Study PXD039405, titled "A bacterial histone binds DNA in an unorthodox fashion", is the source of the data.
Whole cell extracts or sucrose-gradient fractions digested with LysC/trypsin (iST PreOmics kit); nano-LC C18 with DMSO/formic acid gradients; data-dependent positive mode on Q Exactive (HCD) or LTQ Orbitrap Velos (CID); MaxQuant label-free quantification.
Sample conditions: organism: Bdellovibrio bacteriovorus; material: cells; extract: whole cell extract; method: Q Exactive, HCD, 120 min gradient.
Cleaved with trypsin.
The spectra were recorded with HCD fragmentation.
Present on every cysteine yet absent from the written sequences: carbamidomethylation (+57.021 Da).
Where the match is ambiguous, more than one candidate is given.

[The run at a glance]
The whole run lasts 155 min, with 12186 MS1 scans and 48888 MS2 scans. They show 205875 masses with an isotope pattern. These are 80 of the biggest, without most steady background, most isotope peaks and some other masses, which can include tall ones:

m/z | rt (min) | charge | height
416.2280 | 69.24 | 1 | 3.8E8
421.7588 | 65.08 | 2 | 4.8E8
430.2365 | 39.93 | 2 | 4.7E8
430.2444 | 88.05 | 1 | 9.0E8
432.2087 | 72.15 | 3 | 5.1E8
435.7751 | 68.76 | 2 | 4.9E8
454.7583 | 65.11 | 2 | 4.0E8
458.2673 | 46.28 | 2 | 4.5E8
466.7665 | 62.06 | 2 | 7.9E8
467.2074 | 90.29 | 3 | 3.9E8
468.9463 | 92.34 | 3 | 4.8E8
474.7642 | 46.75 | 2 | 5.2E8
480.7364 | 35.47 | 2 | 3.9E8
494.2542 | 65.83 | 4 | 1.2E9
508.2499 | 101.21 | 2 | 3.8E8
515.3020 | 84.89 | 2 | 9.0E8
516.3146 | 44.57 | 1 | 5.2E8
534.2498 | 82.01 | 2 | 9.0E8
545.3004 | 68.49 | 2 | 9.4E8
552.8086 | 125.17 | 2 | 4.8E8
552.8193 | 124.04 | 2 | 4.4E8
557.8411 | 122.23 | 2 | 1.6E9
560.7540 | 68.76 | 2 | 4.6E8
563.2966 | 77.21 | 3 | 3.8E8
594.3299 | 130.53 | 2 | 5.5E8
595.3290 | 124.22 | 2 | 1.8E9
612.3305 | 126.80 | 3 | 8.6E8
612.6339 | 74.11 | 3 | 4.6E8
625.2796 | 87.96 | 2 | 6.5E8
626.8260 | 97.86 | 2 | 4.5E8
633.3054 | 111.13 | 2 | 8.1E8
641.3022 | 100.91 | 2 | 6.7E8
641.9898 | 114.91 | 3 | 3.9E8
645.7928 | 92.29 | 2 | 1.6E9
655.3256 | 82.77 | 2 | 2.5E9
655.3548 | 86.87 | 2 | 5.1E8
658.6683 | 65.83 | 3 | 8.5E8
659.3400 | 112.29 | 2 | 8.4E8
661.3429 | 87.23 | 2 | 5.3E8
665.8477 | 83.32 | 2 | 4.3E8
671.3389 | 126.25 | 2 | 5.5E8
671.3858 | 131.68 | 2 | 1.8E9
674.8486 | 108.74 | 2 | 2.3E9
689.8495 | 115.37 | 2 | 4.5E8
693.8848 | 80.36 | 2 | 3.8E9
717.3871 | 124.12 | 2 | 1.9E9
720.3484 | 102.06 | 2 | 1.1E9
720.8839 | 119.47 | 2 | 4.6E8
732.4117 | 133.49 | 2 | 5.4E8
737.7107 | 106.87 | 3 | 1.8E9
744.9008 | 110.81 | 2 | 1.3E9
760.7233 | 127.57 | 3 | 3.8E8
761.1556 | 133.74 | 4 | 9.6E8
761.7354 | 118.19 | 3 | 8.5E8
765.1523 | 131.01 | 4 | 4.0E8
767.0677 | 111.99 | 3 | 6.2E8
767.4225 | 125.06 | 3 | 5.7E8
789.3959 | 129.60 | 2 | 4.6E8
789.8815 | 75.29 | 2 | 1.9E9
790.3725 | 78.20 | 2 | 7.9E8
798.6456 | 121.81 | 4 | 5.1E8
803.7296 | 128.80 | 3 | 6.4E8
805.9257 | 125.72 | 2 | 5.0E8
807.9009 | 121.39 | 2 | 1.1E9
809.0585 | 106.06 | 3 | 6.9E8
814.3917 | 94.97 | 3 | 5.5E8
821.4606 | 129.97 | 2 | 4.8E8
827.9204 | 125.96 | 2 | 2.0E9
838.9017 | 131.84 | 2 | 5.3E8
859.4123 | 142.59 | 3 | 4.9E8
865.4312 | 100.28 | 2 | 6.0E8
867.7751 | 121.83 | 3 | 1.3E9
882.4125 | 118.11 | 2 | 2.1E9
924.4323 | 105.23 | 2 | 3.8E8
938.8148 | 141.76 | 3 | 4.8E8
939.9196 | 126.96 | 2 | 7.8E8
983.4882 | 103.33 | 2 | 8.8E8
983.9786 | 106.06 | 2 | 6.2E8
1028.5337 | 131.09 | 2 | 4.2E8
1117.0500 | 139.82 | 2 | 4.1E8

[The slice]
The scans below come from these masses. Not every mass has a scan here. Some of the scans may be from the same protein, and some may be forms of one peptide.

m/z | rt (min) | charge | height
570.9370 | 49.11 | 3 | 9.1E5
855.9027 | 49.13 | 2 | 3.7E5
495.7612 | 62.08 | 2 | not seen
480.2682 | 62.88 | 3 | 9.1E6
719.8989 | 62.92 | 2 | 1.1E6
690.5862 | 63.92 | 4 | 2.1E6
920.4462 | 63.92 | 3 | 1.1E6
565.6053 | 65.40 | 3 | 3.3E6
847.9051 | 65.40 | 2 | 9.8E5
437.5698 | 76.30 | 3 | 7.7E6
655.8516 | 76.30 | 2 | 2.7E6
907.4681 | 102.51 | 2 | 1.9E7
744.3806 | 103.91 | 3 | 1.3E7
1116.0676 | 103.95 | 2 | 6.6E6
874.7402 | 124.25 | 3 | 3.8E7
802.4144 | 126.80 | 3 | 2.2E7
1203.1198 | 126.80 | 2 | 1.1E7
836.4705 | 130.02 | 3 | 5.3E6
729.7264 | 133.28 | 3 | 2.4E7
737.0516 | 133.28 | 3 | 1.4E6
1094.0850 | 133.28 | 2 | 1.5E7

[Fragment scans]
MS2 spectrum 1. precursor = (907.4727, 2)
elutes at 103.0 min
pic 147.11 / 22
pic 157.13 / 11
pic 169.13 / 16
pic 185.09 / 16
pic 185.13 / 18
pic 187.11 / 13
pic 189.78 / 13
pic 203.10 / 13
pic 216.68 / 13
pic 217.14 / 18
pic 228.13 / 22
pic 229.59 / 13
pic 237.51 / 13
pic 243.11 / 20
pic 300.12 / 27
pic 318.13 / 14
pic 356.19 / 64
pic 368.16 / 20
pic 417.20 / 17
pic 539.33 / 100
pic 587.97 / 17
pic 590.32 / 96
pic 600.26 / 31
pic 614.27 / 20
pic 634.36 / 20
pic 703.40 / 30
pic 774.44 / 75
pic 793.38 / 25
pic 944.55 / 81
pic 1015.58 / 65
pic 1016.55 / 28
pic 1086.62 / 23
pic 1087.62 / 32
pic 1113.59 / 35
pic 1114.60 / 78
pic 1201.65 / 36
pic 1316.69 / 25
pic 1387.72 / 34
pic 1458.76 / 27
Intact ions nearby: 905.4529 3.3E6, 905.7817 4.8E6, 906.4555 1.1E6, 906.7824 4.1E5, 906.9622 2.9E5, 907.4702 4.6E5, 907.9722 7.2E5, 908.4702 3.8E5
Best hit: INQAADDAAGLAISENLK
P(correct): 0.99
Assigned peaks: 147.11: y1, 157.13: int LA-CO, 185.13: int LA, 228.13: b2, 243.11: int NQ, 356.19: b3, 590.32: y5, 703.40: y6, 774.44: y7, 944.55: y9, 1015.58: y10, 1086.62: y11, 1201.65: y12, 1316.69: y13, 1387.72: y14, 1458.76: y15

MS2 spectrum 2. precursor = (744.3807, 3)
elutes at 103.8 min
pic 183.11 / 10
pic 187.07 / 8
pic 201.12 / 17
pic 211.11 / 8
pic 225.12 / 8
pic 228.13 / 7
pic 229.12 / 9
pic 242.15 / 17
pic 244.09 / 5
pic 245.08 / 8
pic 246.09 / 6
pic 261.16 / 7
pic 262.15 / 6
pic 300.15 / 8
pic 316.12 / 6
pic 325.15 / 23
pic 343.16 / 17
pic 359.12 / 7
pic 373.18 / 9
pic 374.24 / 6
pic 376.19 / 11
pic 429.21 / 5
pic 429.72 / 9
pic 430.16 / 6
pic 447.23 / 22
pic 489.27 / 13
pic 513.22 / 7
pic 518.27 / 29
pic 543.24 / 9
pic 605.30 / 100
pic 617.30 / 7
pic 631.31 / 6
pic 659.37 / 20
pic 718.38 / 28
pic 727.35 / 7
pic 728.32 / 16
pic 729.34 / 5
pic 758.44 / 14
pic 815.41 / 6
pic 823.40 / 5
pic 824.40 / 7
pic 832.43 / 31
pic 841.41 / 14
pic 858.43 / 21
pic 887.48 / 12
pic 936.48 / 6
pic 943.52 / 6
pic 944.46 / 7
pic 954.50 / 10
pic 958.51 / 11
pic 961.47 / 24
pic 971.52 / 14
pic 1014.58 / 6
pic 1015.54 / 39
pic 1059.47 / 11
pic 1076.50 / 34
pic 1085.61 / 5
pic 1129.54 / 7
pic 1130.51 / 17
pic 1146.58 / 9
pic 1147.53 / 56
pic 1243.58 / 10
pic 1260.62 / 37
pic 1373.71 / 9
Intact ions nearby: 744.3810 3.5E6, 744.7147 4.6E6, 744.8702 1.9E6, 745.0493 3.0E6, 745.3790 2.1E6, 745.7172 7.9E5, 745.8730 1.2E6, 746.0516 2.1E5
Best hit: LQSTSNNLLIADENLSAANSR
P(correct): 0.99
Assigned peaks: 183.11: int LS-H2O, 187.07: int AD, 201.12: int LS, 225.12: b2-NH3, 228.13: int NL, 242.15: b2, 244.09: int EN, 245.08: int DE, 262.15: y2, 300.15: int IAD, 359.12: int DEN, 376.19: y3, 429.21: int SNNL, 430.16: int ADEN, 447.23: y4, 518.27: y5, 605.30: y6, 718.38: y7, 728.32: b7-NH3, 815.41: y8-NH3, 832.43: y8, 841.41: b8-NH3, 858.43: b8, 943.52: a9, 954.50: b9-NH3, 961.47: y9, 971.52: b9, 1059.47: y10-NH3, 1076.50: y10, 1130.51: y11-NH3, 1147.53: y11, 1243.58: y12-NH3, 1260.62: y12, 1373.71: y13
Likely co-fragmented peptide: EVNMGAEVGIDLNK/2 at m/z 744.87, with 229.12: b2, 261.16: y2, 343.16: b3, 374.24: y3, 489.27: y4, 659.37: y6, 758.44: y7, 887.48: y8, 1015.54: y10, 1146.58: y11

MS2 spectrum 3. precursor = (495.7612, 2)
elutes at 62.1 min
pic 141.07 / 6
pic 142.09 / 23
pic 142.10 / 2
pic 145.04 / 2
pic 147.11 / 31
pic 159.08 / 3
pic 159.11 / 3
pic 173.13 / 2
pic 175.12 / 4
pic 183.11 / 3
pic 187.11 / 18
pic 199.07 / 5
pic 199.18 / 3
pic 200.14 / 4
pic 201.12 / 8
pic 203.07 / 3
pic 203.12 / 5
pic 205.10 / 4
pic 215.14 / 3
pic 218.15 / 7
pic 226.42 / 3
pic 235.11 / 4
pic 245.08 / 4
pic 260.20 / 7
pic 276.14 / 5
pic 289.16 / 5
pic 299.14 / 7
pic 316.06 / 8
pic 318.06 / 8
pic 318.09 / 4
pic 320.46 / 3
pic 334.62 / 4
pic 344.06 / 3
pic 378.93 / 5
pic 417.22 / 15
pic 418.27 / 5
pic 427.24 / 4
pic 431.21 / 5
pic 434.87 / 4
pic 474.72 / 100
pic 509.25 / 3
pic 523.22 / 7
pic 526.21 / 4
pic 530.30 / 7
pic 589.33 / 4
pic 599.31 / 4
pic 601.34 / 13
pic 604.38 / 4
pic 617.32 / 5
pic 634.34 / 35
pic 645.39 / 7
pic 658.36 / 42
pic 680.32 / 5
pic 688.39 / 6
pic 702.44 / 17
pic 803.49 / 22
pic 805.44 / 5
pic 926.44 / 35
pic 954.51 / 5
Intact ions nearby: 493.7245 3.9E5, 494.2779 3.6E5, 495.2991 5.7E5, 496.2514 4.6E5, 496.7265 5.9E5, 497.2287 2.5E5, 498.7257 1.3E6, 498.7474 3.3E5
Best hit: ANFGALQNR
P(correct): 0.99
Assigned peaks: 175.12: y1, 289.16: y2, 417.22: y3, 530.30: y4, 601.34: y5, 658.36: y6, 805.44: y7

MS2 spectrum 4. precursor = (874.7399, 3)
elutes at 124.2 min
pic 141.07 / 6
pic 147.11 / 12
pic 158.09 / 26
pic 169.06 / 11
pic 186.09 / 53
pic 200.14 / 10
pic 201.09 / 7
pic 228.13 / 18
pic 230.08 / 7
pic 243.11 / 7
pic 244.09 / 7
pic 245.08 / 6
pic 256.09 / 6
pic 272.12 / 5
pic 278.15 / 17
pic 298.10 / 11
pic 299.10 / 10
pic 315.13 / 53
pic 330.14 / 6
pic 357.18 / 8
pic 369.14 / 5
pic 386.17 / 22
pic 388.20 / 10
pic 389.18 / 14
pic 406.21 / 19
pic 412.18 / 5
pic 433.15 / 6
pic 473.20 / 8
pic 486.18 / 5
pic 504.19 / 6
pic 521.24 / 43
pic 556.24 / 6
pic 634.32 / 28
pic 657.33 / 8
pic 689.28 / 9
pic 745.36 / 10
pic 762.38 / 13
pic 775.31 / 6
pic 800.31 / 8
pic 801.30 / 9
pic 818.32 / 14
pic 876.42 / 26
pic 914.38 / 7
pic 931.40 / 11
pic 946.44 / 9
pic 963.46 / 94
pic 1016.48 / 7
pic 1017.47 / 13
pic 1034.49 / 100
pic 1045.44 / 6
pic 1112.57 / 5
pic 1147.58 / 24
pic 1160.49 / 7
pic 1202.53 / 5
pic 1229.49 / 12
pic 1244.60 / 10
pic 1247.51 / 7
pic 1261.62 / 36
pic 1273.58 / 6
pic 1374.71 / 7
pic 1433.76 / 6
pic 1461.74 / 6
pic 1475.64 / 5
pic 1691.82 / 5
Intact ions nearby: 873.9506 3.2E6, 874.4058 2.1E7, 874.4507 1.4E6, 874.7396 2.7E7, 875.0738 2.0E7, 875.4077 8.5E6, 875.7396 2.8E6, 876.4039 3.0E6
Best hit: unknown

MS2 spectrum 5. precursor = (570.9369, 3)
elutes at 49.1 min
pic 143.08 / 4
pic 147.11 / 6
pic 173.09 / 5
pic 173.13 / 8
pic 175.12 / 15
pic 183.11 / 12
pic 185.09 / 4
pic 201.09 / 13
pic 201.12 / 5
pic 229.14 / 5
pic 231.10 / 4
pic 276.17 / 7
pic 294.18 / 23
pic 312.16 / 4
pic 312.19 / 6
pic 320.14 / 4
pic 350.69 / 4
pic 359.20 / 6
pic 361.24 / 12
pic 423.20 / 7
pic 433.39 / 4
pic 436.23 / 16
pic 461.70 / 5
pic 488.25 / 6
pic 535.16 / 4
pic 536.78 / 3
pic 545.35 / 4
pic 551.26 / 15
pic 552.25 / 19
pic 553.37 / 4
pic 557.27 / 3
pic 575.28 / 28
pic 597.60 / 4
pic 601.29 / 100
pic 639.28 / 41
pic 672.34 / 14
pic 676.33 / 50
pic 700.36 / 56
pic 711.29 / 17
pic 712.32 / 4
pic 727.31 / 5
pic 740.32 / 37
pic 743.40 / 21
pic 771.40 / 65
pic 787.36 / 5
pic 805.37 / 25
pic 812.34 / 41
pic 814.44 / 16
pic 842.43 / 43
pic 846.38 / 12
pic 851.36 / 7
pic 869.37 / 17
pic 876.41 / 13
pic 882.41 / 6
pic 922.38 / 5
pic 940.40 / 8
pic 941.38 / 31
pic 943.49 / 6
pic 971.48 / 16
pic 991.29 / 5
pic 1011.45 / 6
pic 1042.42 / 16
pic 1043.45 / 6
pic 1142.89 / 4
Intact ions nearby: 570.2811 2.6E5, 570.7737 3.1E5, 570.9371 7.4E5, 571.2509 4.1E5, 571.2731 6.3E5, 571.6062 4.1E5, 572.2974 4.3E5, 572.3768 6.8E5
Best hit: IRDTDVAAETSEM[Oxidation]TR
P(correct): 0.99
Assigned peaks: 143.08: int AA, 173.09: int AE-CO, 175.12: y1, 201.09: int AE, 231.10: int ET, 276.17: y2, 320.14: y5++, 350.69: b6++, 359.20: y3-CH4SO, 423.20: y3, 461.70: y8-H2O++, 488.25: y4-CH4SO, 536.78: b10++, 552.25: y4, 575.28: y5-CH4SO, 601.29: b5, 639.28: y5, 676.33: y6-CH4SO, 700.36: b6, 740.32: y6, 743.40: a7, 771.40: b7, 805.37: y7-CH4SO, 814.44: a8, 842.43: b8, 851.36: y7-H2O, 869.37: y7, 876.41: y8-CH4SO, 922.38: y8-H2O, 940.40: y8, 943.49: a9, 971.48: b9, 1011.45: y9

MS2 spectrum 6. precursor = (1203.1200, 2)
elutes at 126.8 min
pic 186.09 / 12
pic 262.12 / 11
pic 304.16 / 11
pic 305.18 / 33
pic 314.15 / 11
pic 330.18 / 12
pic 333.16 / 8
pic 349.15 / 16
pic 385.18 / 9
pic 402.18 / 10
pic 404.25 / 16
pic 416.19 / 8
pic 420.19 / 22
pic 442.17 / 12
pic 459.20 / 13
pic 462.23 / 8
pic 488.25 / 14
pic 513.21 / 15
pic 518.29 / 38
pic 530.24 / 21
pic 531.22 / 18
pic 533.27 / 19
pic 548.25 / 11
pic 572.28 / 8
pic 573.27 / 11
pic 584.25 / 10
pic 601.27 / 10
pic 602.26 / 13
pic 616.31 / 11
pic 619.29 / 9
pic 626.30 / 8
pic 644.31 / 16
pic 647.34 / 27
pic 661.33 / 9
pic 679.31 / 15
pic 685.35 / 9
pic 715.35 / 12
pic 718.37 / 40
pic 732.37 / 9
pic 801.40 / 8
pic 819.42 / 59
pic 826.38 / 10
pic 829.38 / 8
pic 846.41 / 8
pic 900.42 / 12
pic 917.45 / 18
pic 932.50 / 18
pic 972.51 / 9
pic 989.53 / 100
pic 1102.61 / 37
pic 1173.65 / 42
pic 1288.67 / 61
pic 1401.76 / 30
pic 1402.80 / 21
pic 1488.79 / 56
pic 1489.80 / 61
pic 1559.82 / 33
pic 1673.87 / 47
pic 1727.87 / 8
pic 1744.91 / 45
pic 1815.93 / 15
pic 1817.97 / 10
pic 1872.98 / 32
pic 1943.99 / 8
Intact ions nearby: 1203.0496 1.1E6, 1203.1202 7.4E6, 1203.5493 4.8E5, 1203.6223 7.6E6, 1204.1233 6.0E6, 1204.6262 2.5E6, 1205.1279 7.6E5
Best hit: ISFNAGAANASIDALGLTAENVGTK
P(correct): 0.99
Assigned peaks: 186.09: int NA, 262.12: int FN, 305.18: y3, 314.15: int NAGA, 330.18: b3-H2O, 333.16: int FNA, 349.15: int SFN, 404.25: y4, 420.19: int SFNA, 462.23: b4, 518.29: y5, 533.27: b5, 572.28: b6-H2O, 573.27: b6-NH3, 644.31: b7-NH3, 647.34: y6, 661.33: b7, 715.35: b8-NH3, 718.37: y7, 732.37: b8, 801.40: y8-H2O, 819.42: y8, 829.38: b9-NH3, 846.41: b9, 900.42: b10-NH3, 917.45: b10, 932.50: y9, 972.51: y21++, 989.53: y10, 1102.61: y11, 1173.65: y12, 1288.67: y13, 1401.76: y14, 1488.79: y15, 1489.80: y15 isotope, 1559.82: y16, 1673.87: y17, 1727.87: y18-NH3, 1744.91: y18, 1815.93: y19, 1872.98: y20, 1943.99: y21

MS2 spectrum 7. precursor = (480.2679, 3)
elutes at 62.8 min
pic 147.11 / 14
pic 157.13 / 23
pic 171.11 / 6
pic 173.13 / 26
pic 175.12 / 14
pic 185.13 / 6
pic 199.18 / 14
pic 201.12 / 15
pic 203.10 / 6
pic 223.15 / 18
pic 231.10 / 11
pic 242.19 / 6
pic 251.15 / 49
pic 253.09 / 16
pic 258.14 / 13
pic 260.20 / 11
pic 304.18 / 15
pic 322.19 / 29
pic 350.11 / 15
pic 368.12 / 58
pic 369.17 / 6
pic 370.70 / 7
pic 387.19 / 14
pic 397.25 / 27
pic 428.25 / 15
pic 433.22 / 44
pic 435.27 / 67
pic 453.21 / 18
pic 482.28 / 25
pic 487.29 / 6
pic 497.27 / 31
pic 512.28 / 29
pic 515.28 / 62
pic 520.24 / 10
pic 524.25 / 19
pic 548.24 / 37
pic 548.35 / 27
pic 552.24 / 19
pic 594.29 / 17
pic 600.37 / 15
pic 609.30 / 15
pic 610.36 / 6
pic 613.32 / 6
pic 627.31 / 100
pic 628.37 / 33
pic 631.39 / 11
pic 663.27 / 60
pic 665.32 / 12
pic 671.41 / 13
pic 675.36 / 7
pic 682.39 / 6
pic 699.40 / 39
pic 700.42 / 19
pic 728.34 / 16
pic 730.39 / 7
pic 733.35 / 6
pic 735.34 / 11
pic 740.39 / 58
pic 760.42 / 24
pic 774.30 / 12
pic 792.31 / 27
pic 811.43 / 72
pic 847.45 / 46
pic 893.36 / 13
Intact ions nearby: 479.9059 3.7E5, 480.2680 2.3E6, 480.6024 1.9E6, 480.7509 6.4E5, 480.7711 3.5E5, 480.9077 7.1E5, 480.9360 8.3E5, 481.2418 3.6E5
Best hit: KLGESIAIDDHIK
P(correct): 0.99
Assigned peaks: 147.11: y1, 242.19: b2, 258.14: b5++, 260.20: y2, 368.12: int DDH, 370.70: y6++, 387.19: int LGES, 397.25: y3, 428.25: b4, 487.29: a5, 497.27: b5-H2O, 512.28: y4, 515.28: b5, 600.37: a6, 609.30: y5-H2O, 610.36: b6-H2O, 627.31: y5, 628.37: b6, 671.41: a7, 699.40: b7, 740.39: y6, 811.43: y7

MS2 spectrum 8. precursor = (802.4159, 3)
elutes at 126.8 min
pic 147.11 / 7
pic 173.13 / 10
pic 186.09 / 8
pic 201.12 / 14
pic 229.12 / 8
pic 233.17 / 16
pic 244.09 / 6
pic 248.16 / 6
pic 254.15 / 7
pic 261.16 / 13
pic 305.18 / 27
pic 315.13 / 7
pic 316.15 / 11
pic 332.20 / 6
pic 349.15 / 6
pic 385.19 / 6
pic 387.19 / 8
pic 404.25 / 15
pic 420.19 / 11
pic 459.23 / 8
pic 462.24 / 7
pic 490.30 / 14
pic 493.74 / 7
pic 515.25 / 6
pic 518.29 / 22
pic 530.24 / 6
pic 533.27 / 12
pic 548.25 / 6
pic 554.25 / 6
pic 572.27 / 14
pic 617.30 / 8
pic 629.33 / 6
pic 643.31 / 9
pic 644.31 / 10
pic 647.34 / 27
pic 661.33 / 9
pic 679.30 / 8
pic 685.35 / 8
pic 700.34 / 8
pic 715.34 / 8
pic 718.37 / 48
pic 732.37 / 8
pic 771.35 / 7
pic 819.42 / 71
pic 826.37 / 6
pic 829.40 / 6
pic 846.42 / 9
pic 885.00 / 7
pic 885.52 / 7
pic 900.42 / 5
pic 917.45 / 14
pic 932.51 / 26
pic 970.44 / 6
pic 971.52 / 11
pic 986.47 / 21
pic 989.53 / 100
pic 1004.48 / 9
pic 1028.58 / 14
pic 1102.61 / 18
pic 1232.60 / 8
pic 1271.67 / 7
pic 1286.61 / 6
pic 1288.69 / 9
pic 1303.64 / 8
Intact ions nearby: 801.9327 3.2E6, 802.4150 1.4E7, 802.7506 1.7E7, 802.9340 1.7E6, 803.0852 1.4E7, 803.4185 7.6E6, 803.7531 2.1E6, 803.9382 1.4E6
The same neutral mass as scan 6, in a different charge state and at about the same time. Recurring here: that scan's y5, y6, y7, y8, y9, y10, y11 and y13.
Best hit: ISFNAGAANASIDALGLTAENVGTK
P(correct): 0.99
Assigned peaks: 147.11: y1, 173.13: a2, 186.09: int NA, 201.12: b2, 229.12: int ID, 244.09: int EN, 248.16: y2, 305.18: y3, 315.13: int AEN, 316.15: int SID, 349.15: int SFN, 387.19: int ASID, 404.25: y4, 420.19: int SFNA, 462.24: b4, 518.29: y5, 533.27: b5, 629.33: y6-H2O, 644.31: b7-NH3, 647.34: y6, 661.33: b7, 715.34: b8-NH3, 718.37: y7, 732.37: b8, 819.42: y8, 846.42: b9, 900.42: b10-NH3, 917.45: b10, 932.51: y9, 971.52: y10-H2O, 986.47: b11-H2O, 989.53: y10, 1004.48: b11, 1102.61: y11, 1232.60: b13, 1286.61: b14-NH3, 1288.69: y13, 1303.64: b14

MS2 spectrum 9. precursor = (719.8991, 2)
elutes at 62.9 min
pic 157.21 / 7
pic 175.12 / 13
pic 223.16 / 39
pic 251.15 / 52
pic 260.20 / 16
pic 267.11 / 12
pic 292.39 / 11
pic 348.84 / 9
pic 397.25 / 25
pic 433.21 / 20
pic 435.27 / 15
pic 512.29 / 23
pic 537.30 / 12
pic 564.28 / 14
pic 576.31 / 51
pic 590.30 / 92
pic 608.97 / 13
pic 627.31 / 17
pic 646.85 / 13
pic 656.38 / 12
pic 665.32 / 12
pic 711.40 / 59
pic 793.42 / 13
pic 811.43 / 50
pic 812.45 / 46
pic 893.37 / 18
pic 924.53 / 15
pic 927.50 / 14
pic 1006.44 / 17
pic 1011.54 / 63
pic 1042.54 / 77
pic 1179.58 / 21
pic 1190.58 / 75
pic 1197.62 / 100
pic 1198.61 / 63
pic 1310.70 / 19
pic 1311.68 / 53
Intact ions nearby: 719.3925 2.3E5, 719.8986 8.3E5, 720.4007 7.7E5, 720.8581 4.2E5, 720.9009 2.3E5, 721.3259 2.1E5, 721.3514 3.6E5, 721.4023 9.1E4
The same neutral mass as scan 7, in a different charge state and at about the same time. Recurring here: scan 7's y2, y3, y4, y5 and y7.
Best hit: KLGESIAIDDHIK
P(correct): 0.99
Assigned peaks: 223.16: int HI-CO, 251.15: int HI, 260.20: y2, 397.25: y3, 512.29: y4, 590.30: b11++, 627.31: y5, 646.85: b12++, 711.40: parent-NH3++, 793.42: y7-H2O, 811.43: y7, 924.53: y8, 927.50: b9, 1011.54: y9, 1042.54: b10, 1179.58: b11, 1197.62: y11, 1310.70: y12

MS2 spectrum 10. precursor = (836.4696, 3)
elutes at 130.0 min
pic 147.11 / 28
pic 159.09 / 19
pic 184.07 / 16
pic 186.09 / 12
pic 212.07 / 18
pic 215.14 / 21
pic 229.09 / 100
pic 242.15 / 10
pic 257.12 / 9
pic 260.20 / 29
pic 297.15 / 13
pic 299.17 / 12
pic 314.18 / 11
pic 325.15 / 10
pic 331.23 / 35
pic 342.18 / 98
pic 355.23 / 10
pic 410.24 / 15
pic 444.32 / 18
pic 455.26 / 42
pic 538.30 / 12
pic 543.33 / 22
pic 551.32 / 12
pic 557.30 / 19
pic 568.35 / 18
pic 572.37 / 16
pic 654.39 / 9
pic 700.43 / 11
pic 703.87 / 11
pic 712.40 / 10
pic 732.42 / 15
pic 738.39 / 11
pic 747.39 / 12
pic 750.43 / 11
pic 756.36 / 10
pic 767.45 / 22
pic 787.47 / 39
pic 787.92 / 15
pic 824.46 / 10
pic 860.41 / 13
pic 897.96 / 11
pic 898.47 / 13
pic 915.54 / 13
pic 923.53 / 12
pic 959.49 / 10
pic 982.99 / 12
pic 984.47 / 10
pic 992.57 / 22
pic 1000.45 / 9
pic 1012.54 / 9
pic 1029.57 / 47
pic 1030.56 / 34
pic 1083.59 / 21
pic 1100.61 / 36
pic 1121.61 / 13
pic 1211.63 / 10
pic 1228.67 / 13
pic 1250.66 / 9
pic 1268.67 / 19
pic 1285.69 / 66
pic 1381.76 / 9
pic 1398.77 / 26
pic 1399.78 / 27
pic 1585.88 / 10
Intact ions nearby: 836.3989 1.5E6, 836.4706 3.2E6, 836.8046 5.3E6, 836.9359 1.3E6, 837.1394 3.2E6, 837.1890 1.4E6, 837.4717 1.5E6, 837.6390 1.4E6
Best hit: NNILLQAGVSVLGQANQSQQLALK
P(correct): 0.99
Assigned peaks: 147.11: y1, 186.09: int GQ, 212.07: b2-NH3, 229.09: b2, 242.15: int LQ, 257.12: int QQ, 260.20: y2, 299.17: int LGQ, 314.18: a3, 325.15: b3-NH3, 331.23: y3, 342.18: b3, 355.23: int LLQ, 444.32: y4, 455.26: b4, 551.32: b5-NH3, 568.35: b5, 572.37: y5, 700.43: y6, 767.45: b7, 787.47: y7, 824.46: b8, 923.53: b9, 992.57: b10-H2O, 1012.54: y9-NH3, 1029.57: y9, 1083.59: y10-NH3, 1100.61: y10, 1211.63: y11-NH3, 1228.67: y11, 1268.67: y12-NH3, 1285.69: y12, 1381.76: y13-NH3, 1398.77: y13, 1399.78: y13 isotope

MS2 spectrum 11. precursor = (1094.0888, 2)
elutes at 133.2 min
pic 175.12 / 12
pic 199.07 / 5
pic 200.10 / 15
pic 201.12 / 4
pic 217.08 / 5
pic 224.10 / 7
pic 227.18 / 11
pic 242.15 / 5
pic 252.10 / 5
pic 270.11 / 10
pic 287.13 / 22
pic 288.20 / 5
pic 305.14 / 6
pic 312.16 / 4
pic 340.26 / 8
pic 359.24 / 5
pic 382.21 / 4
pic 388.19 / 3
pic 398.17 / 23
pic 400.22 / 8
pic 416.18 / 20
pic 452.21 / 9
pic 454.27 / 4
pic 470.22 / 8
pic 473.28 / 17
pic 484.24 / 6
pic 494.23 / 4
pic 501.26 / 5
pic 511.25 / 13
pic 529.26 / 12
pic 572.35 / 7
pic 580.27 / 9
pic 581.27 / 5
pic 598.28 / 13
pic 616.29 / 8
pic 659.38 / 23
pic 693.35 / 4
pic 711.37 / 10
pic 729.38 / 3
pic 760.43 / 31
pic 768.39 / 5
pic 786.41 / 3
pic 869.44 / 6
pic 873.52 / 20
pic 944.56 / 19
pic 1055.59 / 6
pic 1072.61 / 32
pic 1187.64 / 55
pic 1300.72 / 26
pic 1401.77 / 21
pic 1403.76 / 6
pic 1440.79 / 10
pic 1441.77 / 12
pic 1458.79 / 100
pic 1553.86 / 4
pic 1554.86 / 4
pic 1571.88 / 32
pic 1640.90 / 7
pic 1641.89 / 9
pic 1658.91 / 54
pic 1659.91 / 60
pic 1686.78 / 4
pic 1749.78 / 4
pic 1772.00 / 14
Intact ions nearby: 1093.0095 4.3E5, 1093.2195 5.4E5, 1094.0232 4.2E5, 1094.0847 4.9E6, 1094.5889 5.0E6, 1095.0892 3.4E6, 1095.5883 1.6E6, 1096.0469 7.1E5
Best hit: ESAQLSLGTIDQALTSVNAIR
P(correct): 0.99
Assigned peaks: 175.12: y1, 199.07: b2-H2O, 200.10: int AQ, 201.12: int LS, 217.08: b2, 242.15: int QL, 270.11: b3-H2O, 287.13: int SAQ, 288.20: y2, 359.24: y3, 388.19: a4, 398.17: b4-H2O, 400.22: int SAQL, 416.18: b4, 473.28: y4, 511.25: b5-H2O, 529.26: b5, 572.35: y5, 598.28: b6-H2O, 616.29: b6, 659.38: y6, 711.37: b7-H2O, 729.38: b7, 760.43: y7, 768.39: b8-H2O, 786.41: b8, 869.44: b9-H2O, 873.52: y8, 944.56: y9, 1055.59: y10-NH3, 1072.61: y10, 1187.64: y11, 1300.72: y12, 1401.77: y13, 1440.79: y14-H2O, 1441.77: y14-NH3, 1458.79: y14, 1553.86: y15-H2O, 1554.86: y15-NH3, 1571.88: y15, 1640.90: y16-H2O, 1641.89: y16-NH3, 1658.91: y16, 1659.91: y16 isotope, 1772.00: y17

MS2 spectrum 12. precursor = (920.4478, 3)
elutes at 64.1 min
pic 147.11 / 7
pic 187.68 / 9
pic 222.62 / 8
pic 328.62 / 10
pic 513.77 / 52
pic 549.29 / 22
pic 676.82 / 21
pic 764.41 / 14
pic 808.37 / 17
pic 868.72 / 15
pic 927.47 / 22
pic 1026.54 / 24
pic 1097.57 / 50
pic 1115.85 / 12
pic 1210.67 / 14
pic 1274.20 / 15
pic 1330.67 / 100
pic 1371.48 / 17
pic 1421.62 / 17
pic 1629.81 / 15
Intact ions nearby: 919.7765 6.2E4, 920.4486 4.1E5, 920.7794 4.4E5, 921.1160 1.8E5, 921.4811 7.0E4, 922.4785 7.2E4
Best hit: IHREEVYVAIQDQNQQSATTDADK
P(correct): 0.90
Assigned peaks: 147.11: y1, 513.77: b8++, 549.29: b9++, 764.41: b6, 808.37: y8, 927.47: b7, 1026.54: b8, 1097.57: b9, 1210.67: b10, 1421.62: y13

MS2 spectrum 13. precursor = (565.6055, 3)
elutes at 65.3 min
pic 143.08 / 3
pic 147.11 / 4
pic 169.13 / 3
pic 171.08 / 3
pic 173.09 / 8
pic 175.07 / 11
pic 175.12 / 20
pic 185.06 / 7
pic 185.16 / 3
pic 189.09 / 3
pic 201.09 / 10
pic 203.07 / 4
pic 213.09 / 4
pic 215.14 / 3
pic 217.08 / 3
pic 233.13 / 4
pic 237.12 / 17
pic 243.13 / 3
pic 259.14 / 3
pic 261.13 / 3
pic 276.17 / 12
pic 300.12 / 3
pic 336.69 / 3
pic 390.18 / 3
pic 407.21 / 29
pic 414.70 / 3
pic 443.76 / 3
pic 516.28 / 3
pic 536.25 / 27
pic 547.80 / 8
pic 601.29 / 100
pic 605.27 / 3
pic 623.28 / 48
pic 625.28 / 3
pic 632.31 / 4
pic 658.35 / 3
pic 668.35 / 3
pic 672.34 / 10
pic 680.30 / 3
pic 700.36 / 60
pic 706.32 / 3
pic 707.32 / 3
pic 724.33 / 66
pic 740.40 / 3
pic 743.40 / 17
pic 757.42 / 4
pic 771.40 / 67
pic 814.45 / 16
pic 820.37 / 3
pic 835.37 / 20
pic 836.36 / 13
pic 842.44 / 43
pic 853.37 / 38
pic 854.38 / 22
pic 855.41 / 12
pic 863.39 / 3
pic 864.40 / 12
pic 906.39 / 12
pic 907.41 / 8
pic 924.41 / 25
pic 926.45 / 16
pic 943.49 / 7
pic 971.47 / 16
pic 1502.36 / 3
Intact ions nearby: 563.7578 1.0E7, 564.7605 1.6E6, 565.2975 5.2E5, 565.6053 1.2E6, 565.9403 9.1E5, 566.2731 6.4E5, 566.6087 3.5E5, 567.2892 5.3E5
Relative to scan 5, the neutral mass is about 15.99 Da lighter. Recurring here: that scan's b5, b6, b7, b8, b9, y1 and y2. Shifted by that mass: scan 5's y3 to 407.21, y4 to 536.25, y5 to 623.28, y6 to 724.33, y7 to 853.37.
Best hit: IRDTDVAAETSEMTR
P(correct): 0.99
Assigned peaks: 143.08: int AA, 171.08: int TS-H2O, 173.09: int AE-CO, 175.12: y1, 189.09: int TS, 201.09: int AE, 217.08: int DT, 259.14: y2-NH3, 276.17: y2, 390.18: y3-NH3, 407.21: y3, 536.25: y4, 601.29: b5, 605.27: y11++, 623.28: y5, 700.36: b6, 706.32: y6-H2O, 724.33: y6, 743.40: a7, 771.40: b7, 814.45: a8, 835.37: y7-H2O, 842.44: b8, 853.37: y7, 906.39: y8-H2O, 924.41: y8, 943.49: a9, 971.47: b9

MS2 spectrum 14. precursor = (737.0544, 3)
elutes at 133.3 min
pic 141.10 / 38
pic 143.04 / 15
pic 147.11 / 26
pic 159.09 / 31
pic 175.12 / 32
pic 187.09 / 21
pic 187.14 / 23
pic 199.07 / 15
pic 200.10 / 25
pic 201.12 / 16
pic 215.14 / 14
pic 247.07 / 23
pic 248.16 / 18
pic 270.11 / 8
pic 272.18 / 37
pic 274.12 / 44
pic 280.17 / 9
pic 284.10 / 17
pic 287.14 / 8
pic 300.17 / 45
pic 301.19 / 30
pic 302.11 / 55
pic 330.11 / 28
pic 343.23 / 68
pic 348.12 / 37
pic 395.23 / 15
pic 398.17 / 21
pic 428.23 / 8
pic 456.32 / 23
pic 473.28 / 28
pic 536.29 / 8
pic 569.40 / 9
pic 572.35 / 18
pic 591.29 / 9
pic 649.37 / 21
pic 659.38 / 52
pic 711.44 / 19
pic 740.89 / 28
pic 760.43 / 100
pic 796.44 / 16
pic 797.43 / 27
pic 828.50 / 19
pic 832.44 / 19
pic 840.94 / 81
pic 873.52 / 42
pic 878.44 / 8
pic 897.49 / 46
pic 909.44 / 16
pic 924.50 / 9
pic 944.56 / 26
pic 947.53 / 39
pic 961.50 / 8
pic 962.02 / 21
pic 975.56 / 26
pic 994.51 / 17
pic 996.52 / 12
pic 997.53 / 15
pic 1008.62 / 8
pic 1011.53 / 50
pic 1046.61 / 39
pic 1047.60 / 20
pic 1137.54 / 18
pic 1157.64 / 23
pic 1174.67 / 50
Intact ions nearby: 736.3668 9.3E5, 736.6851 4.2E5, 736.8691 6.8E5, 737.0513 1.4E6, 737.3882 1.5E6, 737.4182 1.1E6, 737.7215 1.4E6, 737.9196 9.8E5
Relative to scan 11, the neutral mass is about 21.98 Da heavier. Shared peaks include that scan's y1, y4, y5, y6, y7, y8 and y9.
Best hit: ESAQLSLGTIDQALTSVNAIR, carrying a sodium ion in place of a proton (+21.982 Da) at an undetermined site
P(correct): 0.90
Assigned peaks: 175.12: y1, 199.07: b2-H2O, 270.11: b3-H2O, 287.14: int SAQ, 398.17: b4-H2O, 473.28: y4, 572.35: y5, 659.38: y6, 740.89: y14++, 760.43: y7, 797.43: y15++, 832.44: y16-NH3++, 840.94: y16++, 873.52: y8, 897.49: y17++, 944.56: y9, 961.50: y18++, 1137.54: b11

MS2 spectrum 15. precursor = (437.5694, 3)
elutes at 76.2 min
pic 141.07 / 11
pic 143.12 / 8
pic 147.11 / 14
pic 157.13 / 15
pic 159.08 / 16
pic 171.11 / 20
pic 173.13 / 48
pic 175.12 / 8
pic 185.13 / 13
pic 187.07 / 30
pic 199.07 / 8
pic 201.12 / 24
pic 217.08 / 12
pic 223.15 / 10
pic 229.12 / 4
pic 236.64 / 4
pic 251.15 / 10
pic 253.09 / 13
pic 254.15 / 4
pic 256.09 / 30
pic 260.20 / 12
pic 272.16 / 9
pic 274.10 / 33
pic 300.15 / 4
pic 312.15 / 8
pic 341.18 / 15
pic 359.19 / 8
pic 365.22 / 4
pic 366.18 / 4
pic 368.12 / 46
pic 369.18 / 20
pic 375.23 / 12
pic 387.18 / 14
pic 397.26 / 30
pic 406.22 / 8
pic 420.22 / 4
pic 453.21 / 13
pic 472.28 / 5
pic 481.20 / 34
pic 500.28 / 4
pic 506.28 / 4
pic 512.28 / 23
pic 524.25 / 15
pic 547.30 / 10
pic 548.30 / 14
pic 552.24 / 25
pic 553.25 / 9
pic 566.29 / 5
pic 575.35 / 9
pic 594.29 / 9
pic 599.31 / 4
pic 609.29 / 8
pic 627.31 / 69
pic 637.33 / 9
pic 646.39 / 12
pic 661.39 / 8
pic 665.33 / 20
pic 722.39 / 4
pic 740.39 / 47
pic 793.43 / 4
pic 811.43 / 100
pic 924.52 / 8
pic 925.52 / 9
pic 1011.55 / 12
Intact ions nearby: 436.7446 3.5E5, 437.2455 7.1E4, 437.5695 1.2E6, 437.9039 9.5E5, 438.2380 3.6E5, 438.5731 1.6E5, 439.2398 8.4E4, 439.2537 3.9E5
Against scan 7, the neutral mass is about 128.10 Da lighter. Shared peaks include scan 7's y1, y2, y3, y4, y5, y6 and y7. Shifted by that mass: that scan's b4 to 300.15 (b3 here), b5 to 387.18 (b4 here), b6 to 500.28 (b5 here).
Best hit: LGESIAIDDHIK
P(correct): 0.99
Assigned peaks: 143.12: a2, 147.11: y1, 157.13: int IA-CO, 159.08: int GE-CO, 171.11: b2, 173.13: int SI-CO, 185.13: int IA, 187.07: int GE, 199.07: int ES-H2O, 201.12: int SI, 217.08: int ES, 223.15: int HI-CO, 229.12: int ID, 251.15: int HI, 253.09: int DH, 256.09: int GES-H2O, 260.20: y2, 272.16: a3, 274.10: int GES, 300.15: b3, 359.19: a4, 366.18: int DHI, 368.12: int DDH, 369.18: b4-H2O, 387.18: b4, 397.26: y3, 406.22: y7++, 472.28: a5, 481.20: int IDDH, 500.28: b5, 506.28: y9++, 512.28: y4, 599.31: y11++, 609.29: y5-H2O, 627.31: y5, 722.39: y6-H2O, 740.39: y6, 793.43: y7-H2O, 811.43: y7, 924.52: y8, 925.52: y8 isotope, 1011.55: y9

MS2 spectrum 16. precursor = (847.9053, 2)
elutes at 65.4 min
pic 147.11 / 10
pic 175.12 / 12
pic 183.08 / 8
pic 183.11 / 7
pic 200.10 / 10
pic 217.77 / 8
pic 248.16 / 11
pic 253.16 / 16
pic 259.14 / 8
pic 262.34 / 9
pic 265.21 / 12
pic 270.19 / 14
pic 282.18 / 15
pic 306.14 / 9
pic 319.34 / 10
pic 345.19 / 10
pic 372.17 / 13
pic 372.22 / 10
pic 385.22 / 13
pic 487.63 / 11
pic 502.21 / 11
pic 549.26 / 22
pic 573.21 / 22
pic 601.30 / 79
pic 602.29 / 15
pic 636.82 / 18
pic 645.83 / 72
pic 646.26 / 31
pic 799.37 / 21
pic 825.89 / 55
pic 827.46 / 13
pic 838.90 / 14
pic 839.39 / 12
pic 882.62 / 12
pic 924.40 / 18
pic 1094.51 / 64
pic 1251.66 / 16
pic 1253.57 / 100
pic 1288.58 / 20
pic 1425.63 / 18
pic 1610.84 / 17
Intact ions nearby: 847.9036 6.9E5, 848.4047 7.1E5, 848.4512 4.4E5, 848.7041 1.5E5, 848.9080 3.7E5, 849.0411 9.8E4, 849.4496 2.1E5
Same neutral mass as scan 13, in a different charge state and at about the same time. Recurring here: scan 13's b5, y1 and y8.
Best hit: IRDTDVAAETSEMTR
P(correct): 0.90
Assigned peaks: 175.12: y1, 253.16: b2-NH3, 259.14: y2-NH3, 270.19: b2, 385.22: b3, 601.30: b5, 838.90: parent-H2O++, 839.39: parent-NH3++, 924.40: y8, 1094.51: y10, 1288.58: b12, 1425.63: y13

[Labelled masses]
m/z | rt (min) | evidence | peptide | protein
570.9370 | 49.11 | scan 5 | IRDTDVAAETSEM[Oxidation]TR | fliC4
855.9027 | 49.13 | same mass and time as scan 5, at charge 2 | IRDTDVAAETSEM[Oxidation]TR | fliC4
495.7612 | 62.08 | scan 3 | ANFGALQNR | fliC4
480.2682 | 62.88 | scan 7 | KLGESIAIDDHIK | csrA
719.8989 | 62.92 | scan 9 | KLGESIAIDDHIK | csrA
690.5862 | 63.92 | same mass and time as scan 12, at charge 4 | IHREEVYVAIQDQNQQSATTDADK | csrA
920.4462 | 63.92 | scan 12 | IHREEVYVAIQDQNQQSATTDADK | csrA
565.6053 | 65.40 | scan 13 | IRDTDVAAETSEMTR | fliC4
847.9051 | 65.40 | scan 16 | IRDTDVAAETSEMTR | fliC4
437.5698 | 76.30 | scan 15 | LGESIAIDDHIK | csrA
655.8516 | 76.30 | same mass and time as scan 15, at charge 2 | LGESIAIDDHIK | csrA
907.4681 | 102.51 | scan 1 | INQAADDAAGLAISENLK | fliC4
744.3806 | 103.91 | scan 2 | LQSTSNNLLIADENLSAANSR | fliC4
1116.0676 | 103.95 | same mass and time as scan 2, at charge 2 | LQSTSNNLLIADENLSAANSR | fliC4
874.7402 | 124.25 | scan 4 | unassigned | -
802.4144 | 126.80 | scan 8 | ISFNAGAANASIDALGLTAENVGTK | fliC4
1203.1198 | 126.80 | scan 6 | ISFNAGAANASIDALGLTAENVGTK | fliC4
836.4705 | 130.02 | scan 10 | NNILLQAGVSVLGQANQSQQLALK | fliC4
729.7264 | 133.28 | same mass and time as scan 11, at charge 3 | ESAQLSLGTIDQALTSVNAIR | fliC4
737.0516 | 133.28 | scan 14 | ESAQLSLGTIDQALTSVNAIR with a sodium ion in place of a proton (+21.982 Da); the site is not settled | fliC4
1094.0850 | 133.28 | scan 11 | ESAQLSLGTIDQALTSVNAIR | fliC4

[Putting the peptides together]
- Scans 1, 2, 3, 5, 6, 8, 10, 11, 13, 14 and 16: 7 peptides of Flagellin (fliC4, Q6H8R2). These scans cover residues 38-55 and 160-274 of its 277 residues.
- Scans 7, 9, 12 and 15: 3 peptides of Translational regulator CsrA (csrA, A0A1Z3NBQ1). These scans cover residues 7-19 and 42-65 of its 75 residues.